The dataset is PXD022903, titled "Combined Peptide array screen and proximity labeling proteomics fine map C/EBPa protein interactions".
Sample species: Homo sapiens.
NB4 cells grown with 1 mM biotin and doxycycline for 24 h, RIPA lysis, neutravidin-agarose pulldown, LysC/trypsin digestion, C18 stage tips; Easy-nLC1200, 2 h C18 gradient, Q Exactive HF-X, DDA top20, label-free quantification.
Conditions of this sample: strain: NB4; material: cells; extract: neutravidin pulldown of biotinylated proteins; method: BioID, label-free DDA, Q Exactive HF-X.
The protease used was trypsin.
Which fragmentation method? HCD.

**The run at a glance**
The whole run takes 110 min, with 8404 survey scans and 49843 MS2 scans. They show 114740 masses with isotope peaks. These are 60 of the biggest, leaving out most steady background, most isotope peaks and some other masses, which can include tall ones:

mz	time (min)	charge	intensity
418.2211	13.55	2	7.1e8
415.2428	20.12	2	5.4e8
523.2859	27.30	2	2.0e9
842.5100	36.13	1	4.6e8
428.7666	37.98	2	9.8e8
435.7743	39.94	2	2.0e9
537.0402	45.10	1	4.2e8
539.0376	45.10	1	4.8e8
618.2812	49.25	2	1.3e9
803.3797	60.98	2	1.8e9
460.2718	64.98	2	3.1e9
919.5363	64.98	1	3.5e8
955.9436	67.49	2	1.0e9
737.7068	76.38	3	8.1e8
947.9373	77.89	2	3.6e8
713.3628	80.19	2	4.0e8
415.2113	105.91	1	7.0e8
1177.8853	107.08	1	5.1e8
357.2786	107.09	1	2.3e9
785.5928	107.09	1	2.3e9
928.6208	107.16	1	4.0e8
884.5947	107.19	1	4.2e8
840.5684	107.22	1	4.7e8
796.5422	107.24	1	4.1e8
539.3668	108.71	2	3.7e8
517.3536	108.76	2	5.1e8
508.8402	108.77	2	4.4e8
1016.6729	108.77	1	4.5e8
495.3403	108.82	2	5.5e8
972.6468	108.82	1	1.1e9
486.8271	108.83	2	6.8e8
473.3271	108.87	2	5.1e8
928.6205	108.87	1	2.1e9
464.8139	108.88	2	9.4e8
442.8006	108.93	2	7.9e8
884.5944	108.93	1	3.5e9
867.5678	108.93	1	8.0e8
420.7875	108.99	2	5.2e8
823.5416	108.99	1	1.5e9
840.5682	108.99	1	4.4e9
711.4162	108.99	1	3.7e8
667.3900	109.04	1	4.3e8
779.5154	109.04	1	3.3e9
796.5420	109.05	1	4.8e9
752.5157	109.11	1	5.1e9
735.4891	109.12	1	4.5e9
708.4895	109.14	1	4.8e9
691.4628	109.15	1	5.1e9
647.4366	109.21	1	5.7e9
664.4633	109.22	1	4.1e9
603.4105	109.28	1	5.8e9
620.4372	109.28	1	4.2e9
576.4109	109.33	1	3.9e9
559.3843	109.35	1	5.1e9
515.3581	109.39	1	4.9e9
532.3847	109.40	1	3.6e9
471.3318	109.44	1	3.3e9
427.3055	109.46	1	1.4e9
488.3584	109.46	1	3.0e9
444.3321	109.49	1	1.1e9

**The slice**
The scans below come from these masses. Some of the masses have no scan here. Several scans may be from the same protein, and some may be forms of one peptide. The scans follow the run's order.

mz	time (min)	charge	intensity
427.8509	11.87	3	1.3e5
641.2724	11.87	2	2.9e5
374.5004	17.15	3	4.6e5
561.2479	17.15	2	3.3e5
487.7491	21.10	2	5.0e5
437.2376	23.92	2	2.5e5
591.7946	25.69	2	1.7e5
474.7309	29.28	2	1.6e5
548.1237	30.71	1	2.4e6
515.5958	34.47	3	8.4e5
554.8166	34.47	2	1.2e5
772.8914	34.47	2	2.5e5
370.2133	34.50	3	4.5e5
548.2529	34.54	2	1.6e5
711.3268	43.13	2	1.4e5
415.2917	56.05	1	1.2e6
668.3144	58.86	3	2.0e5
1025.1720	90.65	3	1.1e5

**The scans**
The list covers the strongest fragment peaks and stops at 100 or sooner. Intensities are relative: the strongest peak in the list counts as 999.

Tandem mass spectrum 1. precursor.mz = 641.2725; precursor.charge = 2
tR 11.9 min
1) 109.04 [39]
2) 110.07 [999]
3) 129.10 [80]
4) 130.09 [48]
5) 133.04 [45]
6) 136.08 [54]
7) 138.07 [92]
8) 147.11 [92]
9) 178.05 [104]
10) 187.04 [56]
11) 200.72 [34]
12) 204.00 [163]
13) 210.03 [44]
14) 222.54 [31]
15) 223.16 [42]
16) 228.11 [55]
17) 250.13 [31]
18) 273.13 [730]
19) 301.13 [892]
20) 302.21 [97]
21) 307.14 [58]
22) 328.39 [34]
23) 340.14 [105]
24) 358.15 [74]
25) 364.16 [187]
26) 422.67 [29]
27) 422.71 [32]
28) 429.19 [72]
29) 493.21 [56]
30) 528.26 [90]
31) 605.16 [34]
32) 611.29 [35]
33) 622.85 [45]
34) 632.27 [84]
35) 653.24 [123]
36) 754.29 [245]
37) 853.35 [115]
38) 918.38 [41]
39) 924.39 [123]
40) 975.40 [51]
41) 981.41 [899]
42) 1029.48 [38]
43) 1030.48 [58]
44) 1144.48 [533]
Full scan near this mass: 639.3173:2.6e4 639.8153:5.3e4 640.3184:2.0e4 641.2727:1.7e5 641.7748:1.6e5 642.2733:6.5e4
Putative peptide: HYGAVTC[+57.0215]EGC[+57.0215]K (prob. 0.99)
From: Nuclear receptor subfamily 2 group C member 1 (NR2C1, P13056)
Fragment annotation: y1 = 147.11, y2 = 307.14, y3 = 364.16, y4 = 493.21, y5 = 653.24, y6 = 754.29, y7 = 853.35, y8 = 924.39, y9 = 981.41, y10 = 1144.48, b2 = 301.13, b3 = 358.15, b4 = 429.19, b5 = 528.26, b8 = 918.38, b9 = 975.40, y1-H2O = 129.10, y1-NH3 = 130.09, b3-H2O = 340.14, a2 = 273.13, parent-H2O²⁺ = 632.27, immonium H = 110.07, immonium C(cam) = 133.04, immonium Y = 136.08

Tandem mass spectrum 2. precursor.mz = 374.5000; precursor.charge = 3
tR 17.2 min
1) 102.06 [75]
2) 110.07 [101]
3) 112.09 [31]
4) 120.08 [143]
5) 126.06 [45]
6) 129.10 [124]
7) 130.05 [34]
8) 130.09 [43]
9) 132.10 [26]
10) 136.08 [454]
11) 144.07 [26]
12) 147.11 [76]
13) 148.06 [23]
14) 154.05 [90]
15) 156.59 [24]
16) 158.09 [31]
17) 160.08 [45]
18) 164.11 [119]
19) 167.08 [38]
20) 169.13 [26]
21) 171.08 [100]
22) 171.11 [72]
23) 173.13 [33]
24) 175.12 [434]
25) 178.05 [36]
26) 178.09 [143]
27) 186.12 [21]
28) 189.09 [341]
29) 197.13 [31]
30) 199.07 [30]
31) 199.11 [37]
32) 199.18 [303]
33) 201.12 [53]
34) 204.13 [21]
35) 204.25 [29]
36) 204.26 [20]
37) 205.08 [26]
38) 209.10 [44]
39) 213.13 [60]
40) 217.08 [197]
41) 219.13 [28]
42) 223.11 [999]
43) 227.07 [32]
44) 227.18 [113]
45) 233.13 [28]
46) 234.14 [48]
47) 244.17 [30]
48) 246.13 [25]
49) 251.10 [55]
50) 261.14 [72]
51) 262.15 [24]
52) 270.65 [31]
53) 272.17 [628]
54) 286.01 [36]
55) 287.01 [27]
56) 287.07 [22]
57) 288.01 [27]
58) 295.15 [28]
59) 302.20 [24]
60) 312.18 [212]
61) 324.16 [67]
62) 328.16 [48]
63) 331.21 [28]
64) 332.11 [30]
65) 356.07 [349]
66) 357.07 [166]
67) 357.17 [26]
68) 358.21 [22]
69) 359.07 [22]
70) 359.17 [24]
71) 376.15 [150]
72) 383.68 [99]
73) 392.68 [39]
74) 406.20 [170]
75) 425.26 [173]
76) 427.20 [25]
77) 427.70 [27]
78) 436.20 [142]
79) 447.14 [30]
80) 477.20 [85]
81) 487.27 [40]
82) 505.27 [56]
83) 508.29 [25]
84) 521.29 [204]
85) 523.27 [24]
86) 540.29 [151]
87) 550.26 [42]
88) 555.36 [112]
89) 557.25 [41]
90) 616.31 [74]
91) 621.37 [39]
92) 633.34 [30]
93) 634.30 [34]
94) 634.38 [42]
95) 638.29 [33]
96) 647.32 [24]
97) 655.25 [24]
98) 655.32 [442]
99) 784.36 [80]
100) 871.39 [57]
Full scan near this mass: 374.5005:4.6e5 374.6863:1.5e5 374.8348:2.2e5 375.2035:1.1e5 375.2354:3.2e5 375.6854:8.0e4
Putative peptide: SYSEDDIHR (prob. 0.99)
From: YTH domain-containing family protein 1 (YTHDF1, Q9BYJ9) (or a close relative)
Fragment annotation: y1 = 175.12, y2 = 312.18, y2²⁺ = 156.59, y3 = 425.26, y3²⁺ = 213.13, y4 = 540.29, y4²⁺ = 270.65, y5 = 655.32, y5²⁺ = 328.16, y6 = 784.36, y6²⁺ = 392.68, y7 = 871.39, y7²⁺ = 436.20, b2 = 251.10, y1-NH3 = 158.09, y2-NH3 = 295.15, y5-NH3 = 638.29, y6-H2O²⁺ = 383.68, y7-H2O²⁺ = 427.20, a2 = 223.11, int. SED = 332.11, int. SEDD = 447.14, immonium E = 102.06, immonium H = 110.07, immonium R-NH3 = 112.09, immonium Y = 136.08, y7-H2O²⁺ iso1 = 427.70

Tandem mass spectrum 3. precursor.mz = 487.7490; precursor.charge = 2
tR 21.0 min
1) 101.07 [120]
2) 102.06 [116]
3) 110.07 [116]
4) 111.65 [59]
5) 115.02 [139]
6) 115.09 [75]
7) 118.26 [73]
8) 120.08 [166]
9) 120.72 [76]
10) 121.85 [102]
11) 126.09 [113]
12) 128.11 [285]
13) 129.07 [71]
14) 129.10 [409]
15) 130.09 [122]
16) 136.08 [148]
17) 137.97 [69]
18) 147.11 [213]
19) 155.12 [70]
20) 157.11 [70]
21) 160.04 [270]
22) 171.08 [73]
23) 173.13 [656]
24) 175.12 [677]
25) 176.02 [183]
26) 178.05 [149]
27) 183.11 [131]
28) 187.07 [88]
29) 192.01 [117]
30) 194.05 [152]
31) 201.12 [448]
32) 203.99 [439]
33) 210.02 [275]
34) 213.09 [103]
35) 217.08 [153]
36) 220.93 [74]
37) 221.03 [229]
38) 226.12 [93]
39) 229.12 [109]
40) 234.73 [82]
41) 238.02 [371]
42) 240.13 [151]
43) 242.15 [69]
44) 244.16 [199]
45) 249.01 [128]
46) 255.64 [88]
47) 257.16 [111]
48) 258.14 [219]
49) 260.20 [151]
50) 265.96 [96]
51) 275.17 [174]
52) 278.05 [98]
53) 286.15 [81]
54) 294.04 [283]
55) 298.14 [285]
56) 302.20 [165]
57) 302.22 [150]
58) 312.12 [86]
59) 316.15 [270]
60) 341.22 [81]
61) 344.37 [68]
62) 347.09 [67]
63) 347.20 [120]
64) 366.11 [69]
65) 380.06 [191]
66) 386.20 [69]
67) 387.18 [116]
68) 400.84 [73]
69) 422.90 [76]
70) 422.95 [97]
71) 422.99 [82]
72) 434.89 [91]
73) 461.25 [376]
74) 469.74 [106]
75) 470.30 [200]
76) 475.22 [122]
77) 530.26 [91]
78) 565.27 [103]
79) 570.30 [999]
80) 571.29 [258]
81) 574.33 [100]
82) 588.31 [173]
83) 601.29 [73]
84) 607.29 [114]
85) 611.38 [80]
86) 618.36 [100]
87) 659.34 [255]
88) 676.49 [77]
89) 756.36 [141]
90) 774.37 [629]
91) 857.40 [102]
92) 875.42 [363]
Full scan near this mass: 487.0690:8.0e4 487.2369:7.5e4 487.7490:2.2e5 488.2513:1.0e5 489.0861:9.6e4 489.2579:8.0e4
Putative peptide: no reliable match

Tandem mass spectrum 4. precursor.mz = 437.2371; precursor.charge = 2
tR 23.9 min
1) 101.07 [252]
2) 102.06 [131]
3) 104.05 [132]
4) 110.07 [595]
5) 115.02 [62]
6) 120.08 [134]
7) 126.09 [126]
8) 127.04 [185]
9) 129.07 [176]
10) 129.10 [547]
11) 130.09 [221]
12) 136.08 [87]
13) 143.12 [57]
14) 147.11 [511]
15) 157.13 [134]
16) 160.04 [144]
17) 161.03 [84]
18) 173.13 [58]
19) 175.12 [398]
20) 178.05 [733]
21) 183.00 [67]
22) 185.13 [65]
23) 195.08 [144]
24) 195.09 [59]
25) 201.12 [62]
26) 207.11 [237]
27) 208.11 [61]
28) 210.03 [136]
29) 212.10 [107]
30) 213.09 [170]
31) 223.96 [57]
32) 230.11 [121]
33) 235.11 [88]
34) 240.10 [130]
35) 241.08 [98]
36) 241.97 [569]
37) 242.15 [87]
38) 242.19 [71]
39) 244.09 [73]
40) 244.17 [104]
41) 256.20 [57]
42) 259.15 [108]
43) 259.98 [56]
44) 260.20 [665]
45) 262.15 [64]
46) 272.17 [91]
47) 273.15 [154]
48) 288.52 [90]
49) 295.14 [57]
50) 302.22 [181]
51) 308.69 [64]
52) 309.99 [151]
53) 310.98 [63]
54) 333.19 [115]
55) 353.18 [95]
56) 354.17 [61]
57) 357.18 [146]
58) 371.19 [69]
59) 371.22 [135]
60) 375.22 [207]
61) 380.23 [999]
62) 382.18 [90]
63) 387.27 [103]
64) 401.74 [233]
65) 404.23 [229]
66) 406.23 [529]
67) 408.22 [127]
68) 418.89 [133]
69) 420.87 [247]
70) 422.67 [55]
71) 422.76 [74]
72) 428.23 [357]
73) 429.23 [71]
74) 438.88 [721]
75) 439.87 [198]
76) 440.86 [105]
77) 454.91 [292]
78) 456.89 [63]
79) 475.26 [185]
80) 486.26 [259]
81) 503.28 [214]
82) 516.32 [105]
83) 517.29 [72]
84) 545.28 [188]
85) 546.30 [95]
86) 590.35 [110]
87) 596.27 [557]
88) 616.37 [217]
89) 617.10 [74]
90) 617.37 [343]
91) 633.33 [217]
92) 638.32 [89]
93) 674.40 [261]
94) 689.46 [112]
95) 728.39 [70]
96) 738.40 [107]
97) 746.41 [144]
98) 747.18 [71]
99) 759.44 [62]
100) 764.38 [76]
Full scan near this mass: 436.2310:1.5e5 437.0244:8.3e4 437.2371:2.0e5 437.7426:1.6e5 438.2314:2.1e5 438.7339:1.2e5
Putative peptide: QELQDLK (prob. 0.99)
From: a variant or close relative of Protein Wiz (WIZ, O95785)
Fragment annotation: y1 = 147.11, y2 = 260.20, y3 = 375.22, y4 = 503.28, y5 = 616.37, y5²⁺ = 308.69, y1-H2O = 129.10, y1-NH3 = 130.09, y2-H2O = 242.19, y4-NH3 = 486.26, b2-H2O = 240.10, b2-NH3 = 241.08, b3-H2O = 353.18, b3-NH3 = 354.17, b5-H2O = 596.27, a1 = 101.07, a2 = 230.11, parent-H2O²⁺ = 428.23, int. LQD = 357.18, immonium E = 102.06

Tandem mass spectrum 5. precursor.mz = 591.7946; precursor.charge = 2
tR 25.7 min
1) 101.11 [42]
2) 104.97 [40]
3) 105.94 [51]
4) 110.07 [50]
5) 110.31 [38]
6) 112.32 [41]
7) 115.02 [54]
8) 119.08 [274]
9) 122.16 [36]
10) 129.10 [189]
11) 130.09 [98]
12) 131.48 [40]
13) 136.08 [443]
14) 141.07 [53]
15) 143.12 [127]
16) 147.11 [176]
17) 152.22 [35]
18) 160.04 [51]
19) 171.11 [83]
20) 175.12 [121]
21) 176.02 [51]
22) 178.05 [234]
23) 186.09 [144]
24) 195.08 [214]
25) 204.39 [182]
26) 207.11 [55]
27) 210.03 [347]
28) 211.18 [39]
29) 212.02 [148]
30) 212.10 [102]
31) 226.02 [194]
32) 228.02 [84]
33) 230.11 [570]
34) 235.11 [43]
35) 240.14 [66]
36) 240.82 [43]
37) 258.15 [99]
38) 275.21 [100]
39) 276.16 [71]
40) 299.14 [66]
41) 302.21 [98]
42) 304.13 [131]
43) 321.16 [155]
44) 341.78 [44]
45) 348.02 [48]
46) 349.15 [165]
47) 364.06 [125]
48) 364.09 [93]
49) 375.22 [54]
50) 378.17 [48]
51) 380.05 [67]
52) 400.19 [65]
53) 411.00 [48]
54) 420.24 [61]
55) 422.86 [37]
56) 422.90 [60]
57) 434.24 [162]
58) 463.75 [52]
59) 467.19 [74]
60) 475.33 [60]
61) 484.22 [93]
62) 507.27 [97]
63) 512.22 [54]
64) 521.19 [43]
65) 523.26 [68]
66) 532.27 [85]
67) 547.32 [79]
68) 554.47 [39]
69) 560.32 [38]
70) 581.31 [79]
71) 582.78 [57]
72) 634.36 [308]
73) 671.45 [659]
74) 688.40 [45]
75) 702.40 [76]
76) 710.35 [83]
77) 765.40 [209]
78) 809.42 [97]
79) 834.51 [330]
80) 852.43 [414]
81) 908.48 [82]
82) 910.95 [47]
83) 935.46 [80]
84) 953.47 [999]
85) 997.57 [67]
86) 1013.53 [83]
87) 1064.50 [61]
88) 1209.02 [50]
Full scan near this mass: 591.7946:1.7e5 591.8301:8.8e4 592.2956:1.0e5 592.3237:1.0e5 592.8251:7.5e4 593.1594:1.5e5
Putative peptide: TQTSMSLGTTR (prob. 0.99)
From: Mixed lineage kinase domain-like protein (MLKL, Q8NB16)
Fragment annotation: y1 = 175.12, y4 = 434.24, y5 = 547.32, y6 = 634.36, y7 = 765.40, y8 = 852.43, y9 = 953.47, b2 = 230.11, y9-H2O = 935.46, y10-NH3 = 1064.50, y10-H2O²⁺ = 532.27, b2-H2O = 212.10, b4-H2O = 400.19, parent-H2O²⁺ = 582.78, int. SLG-H2O = 240.14, int. SLG = 258.15

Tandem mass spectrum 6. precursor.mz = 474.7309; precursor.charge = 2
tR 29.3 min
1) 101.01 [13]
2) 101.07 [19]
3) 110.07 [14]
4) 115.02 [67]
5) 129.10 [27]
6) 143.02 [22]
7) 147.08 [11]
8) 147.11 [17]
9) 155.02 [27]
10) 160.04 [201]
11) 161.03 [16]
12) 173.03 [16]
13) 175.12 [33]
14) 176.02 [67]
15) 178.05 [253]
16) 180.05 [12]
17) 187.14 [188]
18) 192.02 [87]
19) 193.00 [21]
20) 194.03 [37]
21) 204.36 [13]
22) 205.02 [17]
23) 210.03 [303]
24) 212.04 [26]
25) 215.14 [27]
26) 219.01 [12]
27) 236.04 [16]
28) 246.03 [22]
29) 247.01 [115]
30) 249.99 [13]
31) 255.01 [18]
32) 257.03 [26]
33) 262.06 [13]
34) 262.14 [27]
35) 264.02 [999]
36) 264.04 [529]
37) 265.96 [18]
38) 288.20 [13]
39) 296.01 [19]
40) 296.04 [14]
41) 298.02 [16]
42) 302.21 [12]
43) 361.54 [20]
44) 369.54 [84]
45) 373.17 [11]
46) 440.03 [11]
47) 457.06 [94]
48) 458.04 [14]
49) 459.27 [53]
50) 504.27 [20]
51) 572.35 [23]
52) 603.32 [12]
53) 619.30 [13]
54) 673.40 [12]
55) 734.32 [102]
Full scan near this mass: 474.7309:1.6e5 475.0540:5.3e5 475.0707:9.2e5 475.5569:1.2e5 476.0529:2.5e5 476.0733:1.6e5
Putative peptide: TIDDLEDK (prob. 0.90)
From: Isoform 2 of Tropomyosin alpha-3 chain (TPM3, P06753-2)
Fragment annotation: y1 = 147.11, y2 = 262.14, y4 = 504.27, y5 = 619.30, y6 = 734.32, b2 = 215.14, y1-H2O = 129.10, y3-H2O = 373.17, a2 = 187.14

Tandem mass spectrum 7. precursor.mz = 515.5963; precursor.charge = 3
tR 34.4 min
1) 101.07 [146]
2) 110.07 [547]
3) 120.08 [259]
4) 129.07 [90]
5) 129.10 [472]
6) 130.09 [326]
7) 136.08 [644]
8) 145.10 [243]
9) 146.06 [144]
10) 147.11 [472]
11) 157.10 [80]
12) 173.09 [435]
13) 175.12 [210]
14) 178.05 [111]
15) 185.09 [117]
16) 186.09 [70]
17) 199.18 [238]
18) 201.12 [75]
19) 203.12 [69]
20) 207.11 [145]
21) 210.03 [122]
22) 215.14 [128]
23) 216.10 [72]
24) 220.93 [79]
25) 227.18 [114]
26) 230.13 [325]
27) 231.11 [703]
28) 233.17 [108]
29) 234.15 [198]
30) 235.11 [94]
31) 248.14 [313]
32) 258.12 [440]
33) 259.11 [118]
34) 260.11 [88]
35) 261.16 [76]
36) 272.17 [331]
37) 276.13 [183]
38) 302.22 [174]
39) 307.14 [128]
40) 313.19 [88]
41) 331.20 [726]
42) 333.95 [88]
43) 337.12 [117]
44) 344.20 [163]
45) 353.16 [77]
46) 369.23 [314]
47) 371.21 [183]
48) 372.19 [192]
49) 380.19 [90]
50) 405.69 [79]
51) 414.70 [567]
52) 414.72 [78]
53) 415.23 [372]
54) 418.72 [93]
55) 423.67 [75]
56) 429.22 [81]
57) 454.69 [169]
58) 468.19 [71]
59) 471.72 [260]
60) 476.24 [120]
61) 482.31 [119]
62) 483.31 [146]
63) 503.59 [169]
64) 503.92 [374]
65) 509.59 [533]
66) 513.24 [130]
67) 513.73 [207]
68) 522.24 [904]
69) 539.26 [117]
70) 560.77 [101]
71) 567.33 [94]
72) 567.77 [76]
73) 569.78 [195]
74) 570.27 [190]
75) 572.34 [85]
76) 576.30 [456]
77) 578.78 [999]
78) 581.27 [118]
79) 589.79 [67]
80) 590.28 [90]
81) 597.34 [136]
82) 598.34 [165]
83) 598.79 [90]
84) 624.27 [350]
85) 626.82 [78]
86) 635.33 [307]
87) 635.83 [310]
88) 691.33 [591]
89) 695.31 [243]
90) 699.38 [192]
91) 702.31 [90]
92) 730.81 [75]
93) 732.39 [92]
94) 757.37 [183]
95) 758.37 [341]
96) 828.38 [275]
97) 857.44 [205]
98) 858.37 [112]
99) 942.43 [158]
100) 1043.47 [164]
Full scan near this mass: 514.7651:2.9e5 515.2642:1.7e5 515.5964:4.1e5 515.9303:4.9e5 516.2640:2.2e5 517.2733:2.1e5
Putative peptide: QFILTNHDGSTPSK (prob. 0.99)
From: Nuclear receptor subfamily 2 group C member 1 (NR2C1, P13056)
Fragment annotation: y1 = 147.11, y2 = 234.15, y3 = 331.20, y6 = 576.30, y7 = 691.33, y8 = 828.38, y8²⁺ = 414.70, y9 = 942.43, y9²⁺ = 471.72, y10 = 1043.47, y10²⁺ = 522.24, y11²⁺ = 578.78, y12²⁺ = 635.33, b2 = 276.13, y1-H2O = 129.10, y1-NH3 = 130.09, y3-H2O = 313.19, y3-H2O²⁺ = 157.10, y8-H2O²⁺ = 405.69, y10-H2O²⁺ = 513.24, y10-NH3²⁺ = 513.73, y11-H2O²⁺ = 569.78, y11-NH3²⁺ = 570.27, y12-NH3²⁺ = 626.82, b2-H2O = 258.12, b2-NH3 = 259.11, b3-H2O = 371.21, b3-NH3 = 372.19, b6-H2O = 699.38, b7-H2O²⁺ = 418.72, b8-H2O²⁺ = 476.24, b11-H2O²⁺ = 598.79, a1 = 101.07, a2 = 248.14, parent-H2O³⁺ = 509.59, int. PS = 185.09, int. IL-CO = 199.18, int. LT = 215.14, int. TN = 216.10, int. IL = 227.18, int. FI-CO = 233.17, int. FI = 261.16, int. TNH = 353.16, int. TNHD = 468.19, immonium H = 110.07, immonium F = 120.08, y12²⁺ iso1 = 635.83
Apparently also in the isolation window: TAVC[+57.0215]DIPPR (2+), giving b2 = 173.09, y1 = 175.12, y2 = 272.17, y3 = 369.23, y4 = 482.31, y5 = 597.34, y6 = 757.37

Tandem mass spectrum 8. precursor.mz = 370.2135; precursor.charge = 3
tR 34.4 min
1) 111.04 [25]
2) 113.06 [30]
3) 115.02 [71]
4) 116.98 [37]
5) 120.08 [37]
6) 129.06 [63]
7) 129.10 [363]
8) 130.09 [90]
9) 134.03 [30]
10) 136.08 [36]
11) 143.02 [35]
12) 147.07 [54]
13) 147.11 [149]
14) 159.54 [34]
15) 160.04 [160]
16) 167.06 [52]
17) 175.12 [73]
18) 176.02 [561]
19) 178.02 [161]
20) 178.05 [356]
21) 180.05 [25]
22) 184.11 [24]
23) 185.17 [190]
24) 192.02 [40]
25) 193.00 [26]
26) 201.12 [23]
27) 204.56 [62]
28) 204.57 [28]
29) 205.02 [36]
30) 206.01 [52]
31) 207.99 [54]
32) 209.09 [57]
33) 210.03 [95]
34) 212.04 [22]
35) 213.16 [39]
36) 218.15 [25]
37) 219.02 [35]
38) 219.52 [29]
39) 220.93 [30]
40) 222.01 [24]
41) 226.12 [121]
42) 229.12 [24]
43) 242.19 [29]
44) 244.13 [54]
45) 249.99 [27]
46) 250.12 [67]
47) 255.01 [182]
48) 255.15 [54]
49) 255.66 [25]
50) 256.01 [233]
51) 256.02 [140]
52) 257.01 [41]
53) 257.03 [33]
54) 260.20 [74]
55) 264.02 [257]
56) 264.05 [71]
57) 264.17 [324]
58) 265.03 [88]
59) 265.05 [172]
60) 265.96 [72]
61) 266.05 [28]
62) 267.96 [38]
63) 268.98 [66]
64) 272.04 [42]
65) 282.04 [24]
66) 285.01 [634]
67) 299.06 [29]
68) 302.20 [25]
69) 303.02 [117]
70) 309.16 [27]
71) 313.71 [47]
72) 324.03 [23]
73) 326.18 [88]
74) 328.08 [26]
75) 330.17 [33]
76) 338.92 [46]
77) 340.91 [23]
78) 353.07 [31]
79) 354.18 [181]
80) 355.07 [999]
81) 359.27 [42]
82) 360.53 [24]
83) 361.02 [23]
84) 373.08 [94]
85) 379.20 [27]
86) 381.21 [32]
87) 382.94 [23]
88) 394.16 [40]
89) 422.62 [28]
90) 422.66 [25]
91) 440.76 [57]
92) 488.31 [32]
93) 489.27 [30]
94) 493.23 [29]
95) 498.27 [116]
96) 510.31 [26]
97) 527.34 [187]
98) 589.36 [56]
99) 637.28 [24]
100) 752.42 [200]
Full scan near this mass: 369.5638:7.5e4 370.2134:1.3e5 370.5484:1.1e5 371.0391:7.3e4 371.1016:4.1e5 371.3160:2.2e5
Putative peptide: IDKYTEVLK (prob. 0.90)
From: Large ribosomal subunit protein uL13 (RPL13A, P40429)
Fragment annotation: y1 = 147.11, y2 = 260.20, y3 = 359.27, y4 = 488.31, y5 = 589.36, y6 = 752.42, y7²⁺ = 440.76, y8²⁺ = 498.27, b2 = 229.12, y1-H2O = 129.10, y1-NH3 = 130.09, y2-H2O = 242.19, y8-H2O²⁺ = 489.27, a2 = 201.12, immonium Y = 136.08

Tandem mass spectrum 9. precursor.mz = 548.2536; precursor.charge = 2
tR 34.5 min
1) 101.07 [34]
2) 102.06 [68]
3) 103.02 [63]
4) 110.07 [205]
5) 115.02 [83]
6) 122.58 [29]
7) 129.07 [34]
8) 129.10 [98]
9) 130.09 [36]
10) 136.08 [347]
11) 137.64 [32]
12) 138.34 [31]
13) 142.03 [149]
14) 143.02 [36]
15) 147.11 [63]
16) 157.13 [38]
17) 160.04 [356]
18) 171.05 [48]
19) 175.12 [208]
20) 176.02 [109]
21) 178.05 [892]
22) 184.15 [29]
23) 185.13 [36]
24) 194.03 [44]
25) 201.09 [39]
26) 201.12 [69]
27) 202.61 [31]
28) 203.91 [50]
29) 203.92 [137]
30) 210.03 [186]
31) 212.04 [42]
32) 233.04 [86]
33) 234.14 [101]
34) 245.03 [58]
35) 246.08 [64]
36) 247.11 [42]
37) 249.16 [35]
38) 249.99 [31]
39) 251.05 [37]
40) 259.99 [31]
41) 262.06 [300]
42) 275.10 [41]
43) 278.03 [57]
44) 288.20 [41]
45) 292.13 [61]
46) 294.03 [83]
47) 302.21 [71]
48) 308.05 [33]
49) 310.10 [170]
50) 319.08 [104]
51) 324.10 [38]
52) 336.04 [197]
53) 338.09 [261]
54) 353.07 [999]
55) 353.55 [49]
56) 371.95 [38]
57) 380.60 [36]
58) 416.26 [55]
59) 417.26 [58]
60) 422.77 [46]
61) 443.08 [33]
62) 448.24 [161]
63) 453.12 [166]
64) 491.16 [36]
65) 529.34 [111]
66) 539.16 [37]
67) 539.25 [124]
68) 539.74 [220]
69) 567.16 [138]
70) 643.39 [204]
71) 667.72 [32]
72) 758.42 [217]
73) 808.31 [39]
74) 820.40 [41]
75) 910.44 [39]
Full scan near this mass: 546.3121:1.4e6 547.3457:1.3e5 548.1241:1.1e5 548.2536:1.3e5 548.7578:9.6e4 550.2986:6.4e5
Putative peptide: C[+39.9949]GHDNLQLR (prob. 0.75)
From: Zinc finger protein 141 (ZNF141, Q15928) (or a close relative), if the peptide is right
Fragment annotation: y1 = 175.12, y2 = 288.20, y3 = 416.26, y4 = 529.34, y5 = 643.39, y6 = 758.42, y7²⁺ = 448.24, b3 = 338.09, b4 = 453.12, b5 = 567.16, b7 = 808.31, a3 = 310.10, parent-H2O²⁺ = 539.25, parent-NH3²⁺ = 539.74, immonium Q = 101.07, immonium H = 110.07

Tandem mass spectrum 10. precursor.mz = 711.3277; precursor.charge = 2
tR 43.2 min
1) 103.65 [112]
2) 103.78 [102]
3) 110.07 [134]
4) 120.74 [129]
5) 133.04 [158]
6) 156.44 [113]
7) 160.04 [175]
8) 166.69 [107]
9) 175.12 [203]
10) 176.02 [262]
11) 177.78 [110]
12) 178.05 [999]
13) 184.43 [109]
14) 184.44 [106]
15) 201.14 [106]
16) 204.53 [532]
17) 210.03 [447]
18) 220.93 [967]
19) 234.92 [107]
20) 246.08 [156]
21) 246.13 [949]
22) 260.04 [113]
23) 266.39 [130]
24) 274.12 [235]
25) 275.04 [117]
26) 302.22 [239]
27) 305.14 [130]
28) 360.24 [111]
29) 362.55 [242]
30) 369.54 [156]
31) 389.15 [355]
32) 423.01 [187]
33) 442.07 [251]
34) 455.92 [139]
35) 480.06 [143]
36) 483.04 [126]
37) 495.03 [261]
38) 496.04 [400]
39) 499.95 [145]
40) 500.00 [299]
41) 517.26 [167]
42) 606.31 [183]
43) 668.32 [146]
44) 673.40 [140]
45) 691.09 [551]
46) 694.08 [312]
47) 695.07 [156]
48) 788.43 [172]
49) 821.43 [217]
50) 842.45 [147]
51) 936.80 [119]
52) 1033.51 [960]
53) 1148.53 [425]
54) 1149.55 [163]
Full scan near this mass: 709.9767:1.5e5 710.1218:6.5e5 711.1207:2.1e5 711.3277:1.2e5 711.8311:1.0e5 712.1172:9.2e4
Putative peptide: C[+57.0215]LDPDQQNLYR (prob. 0.90)
From: Zinc finger protein 141 (ZNF141, Q15928)
Fragment annotation: y1 = 175.12, y6 = 821.43, y8 = 1033.51, y8²⁺ = 517.26, y9 = 1148.53, b2 = 274.12, b3 = 389.15, a1 = 133.04, a2 = 246.13

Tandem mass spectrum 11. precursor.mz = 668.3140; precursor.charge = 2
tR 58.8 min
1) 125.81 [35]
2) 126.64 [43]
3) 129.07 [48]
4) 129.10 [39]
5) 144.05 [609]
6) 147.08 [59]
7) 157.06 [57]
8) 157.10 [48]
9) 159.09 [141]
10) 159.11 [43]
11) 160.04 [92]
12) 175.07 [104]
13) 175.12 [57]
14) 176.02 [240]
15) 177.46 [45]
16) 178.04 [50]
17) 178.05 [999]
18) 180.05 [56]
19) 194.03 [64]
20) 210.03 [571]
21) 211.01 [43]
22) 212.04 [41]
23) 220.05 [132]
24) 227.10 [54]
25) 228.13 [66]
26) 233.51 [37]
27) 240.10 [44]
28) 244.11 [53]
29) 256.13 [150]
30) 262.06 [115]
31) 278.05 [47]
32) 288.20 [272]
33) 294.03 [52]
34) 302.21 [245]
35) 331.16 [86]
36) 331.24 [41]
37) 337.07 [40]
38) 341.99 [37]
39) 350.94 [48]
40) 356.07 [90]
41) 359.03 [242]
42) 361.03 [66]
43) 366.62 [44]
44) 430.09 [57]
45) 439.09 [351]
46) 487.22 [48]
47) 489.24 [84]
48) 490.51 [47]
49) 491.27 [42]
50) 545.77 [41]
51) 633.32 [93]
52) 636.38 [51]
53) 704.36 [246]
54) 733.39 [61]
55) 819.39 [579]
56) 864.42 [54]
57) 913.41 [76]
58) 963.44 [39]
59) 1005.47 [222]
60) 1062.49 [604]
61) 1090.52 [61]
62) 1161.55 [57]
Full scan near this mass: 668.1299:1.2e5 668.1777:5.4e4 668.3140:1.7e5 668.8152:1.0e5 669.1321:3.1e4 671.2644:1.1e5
Putative peptide: SSVGWDATEDLR (prob. 0.99)
From: Rho GTPase-activating protein 25 (ARHGAP25, P42331)
Fragment annotation: y1 = 175.12, y2 = 288.20, y5 = 633.32, y6 = 704.36, y7 = 819.39, y8 = 1005.47, y9 = 1062.49, y10 = 1161.55, b2 = 175.07, b4 = 331.16, b2-H2O = 157.06, b3-H2O = 256.13, a2 = 147.08, immonium W = 159.09
Apparently also in the isolation window: DNTRPGANSPEMWSEAIK (3+), giving y3 = 331.24, b4 = 487.22, y6 = 733.39, b9 = 913.41, y9 = 1090.52

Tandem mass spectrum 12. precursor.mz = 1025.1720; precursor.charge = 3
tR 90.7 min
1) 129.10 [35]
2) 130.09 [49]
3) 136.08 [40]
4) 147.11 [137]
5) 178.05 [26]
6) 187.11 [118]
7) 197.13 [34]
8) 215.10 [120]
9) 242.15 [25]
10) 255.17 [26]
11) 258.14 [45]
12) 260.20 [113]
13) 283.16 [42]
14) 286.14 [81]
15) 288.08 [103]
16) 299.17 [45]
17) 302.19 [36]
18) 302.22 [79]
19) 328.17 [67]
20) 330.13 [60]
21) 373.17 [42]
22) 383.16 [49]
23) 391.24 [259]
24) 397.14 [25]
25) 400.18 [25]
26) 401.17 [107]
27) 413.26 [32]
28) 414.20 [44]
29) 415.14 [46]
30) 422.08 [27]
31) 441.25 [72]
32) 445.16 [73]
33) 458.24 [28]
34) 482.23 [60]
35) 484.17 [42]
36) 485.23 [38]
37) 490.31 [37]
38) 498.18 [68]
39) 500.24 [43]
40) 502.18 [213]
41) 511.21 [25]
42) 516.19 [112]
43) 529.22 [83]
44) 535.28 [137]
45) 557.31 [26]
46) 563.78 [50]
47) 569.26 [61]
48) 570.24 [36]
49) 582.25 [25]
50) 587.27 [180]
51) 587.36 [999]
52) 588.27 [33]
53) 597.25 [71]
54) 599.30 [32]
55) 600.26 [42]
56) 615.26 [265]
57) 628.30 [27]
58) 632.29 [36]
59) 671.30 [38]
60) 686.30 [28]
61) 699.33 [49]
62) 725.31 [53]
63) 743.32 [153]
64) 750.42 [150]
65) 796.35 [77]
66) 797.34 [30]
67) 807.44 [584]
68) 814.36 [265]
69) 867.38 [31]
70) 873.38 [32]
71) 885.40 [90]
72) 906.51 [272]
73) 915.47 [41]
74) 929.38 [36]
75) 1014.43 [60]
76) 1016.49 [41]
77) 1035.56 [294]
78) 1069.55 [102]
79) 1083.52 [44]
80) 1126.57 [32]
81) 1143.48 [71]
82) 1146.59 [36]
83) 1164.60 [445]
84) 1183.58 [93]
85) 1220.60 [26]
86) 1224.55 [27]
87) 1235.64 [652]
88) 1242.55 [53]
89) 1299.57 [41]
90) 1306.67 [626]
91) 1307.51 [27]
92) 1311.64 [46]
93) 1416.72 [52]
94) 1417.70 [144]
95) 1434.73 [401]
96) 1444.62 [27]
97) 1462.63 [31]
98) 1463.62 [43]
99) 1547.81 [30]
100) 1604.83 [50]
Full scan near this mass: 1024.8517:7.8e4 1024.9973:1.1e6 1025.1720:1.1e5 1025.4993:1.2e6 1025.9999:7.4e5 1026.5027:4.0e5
Putative peptide: QAAEEVWARVAMNRQLLDHM[+15.9949]DSWTAK as its M+1 isotope (prob. 0.40); or QAAEEVWARVAM[+15.9949]NRQLLDHMDSWTAK as its M+1 isotope (prob. 0.30)
These differ only in where the modification sits.
From: Transmembrane protein 209 (TMEM209, Q96SK2), if the peptide is right
Fragment annotation, assuming the first: y1 = 147.11, y17²⁺ = 1016.49, b4 = 400.18, b5 = 529.22, b6 = 628.30, b7 = 814.36, b8 = 885.40, b20²⁺ = 1183.58, y1-H2O = 129.10, y1-NH3 = 130.09, b4-NH3 = 383.16, b5-H2O = 511.21, b7-H2O = 796.35, b7-NH3 = 797.34

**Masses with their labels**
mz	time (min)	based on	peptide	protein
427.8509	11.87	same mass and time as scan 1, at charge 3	HYGAVTC[+57.0215]EGC[+57.0215]K	NR2C1
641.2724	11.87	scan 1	HYGAVTC[+57.0215]EGC[+57.0215]K	NR2C1
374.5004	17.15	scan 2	SYSEDDIHR	YTHDF1 (or a close relative)
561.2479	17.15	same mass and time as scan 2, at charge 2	SYSEDDIHR	YTHDF1 (or a close relative)
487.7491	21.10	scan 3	no label	-
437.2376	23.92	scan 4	QELQDLK	a variant or close relative of WIZ
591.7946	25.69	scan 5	TQTSMSLGTTR	MLKL
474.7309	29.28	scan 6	TIDDLEDK	TPM3
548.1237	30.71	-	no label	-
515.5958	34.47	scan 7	QFILTNHDGSTPSK	NR2C1
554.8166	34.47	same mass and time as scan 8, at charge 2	IDKYTEVLK	RPL13A
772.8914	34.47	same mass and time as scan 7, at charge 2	QFILTNHDGSTPSK	NR2C1
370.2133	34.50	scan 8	IDKYTEVLK	RPL13A
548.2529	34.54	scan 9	C[+39.9949]GHDNLQLR (uncertain)	ZNF141 (or a close relative), if the peptide is right
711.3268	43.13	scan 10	C[+57.0215]LDPDQQNLYR	ZNF141
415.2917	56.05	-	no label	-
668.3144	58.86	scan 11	SSVGWDATEDLR	ARHGAP25
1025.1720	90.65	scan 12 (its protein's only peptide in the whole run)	QAAEEVWARVAMNRQLLDHM[+15.9949]DSWTAK as its M+1 isotope (only a guess)	TMEM209, if the peptide is right (rests on one peptide)

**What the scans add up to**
- Scans 1 and 7: 2 peptides of Nuclear receptor subfamily 2 group C member 1 (NR2C1, P13056). These scans cover residues 43-56 and 124-134 of its 603 residues.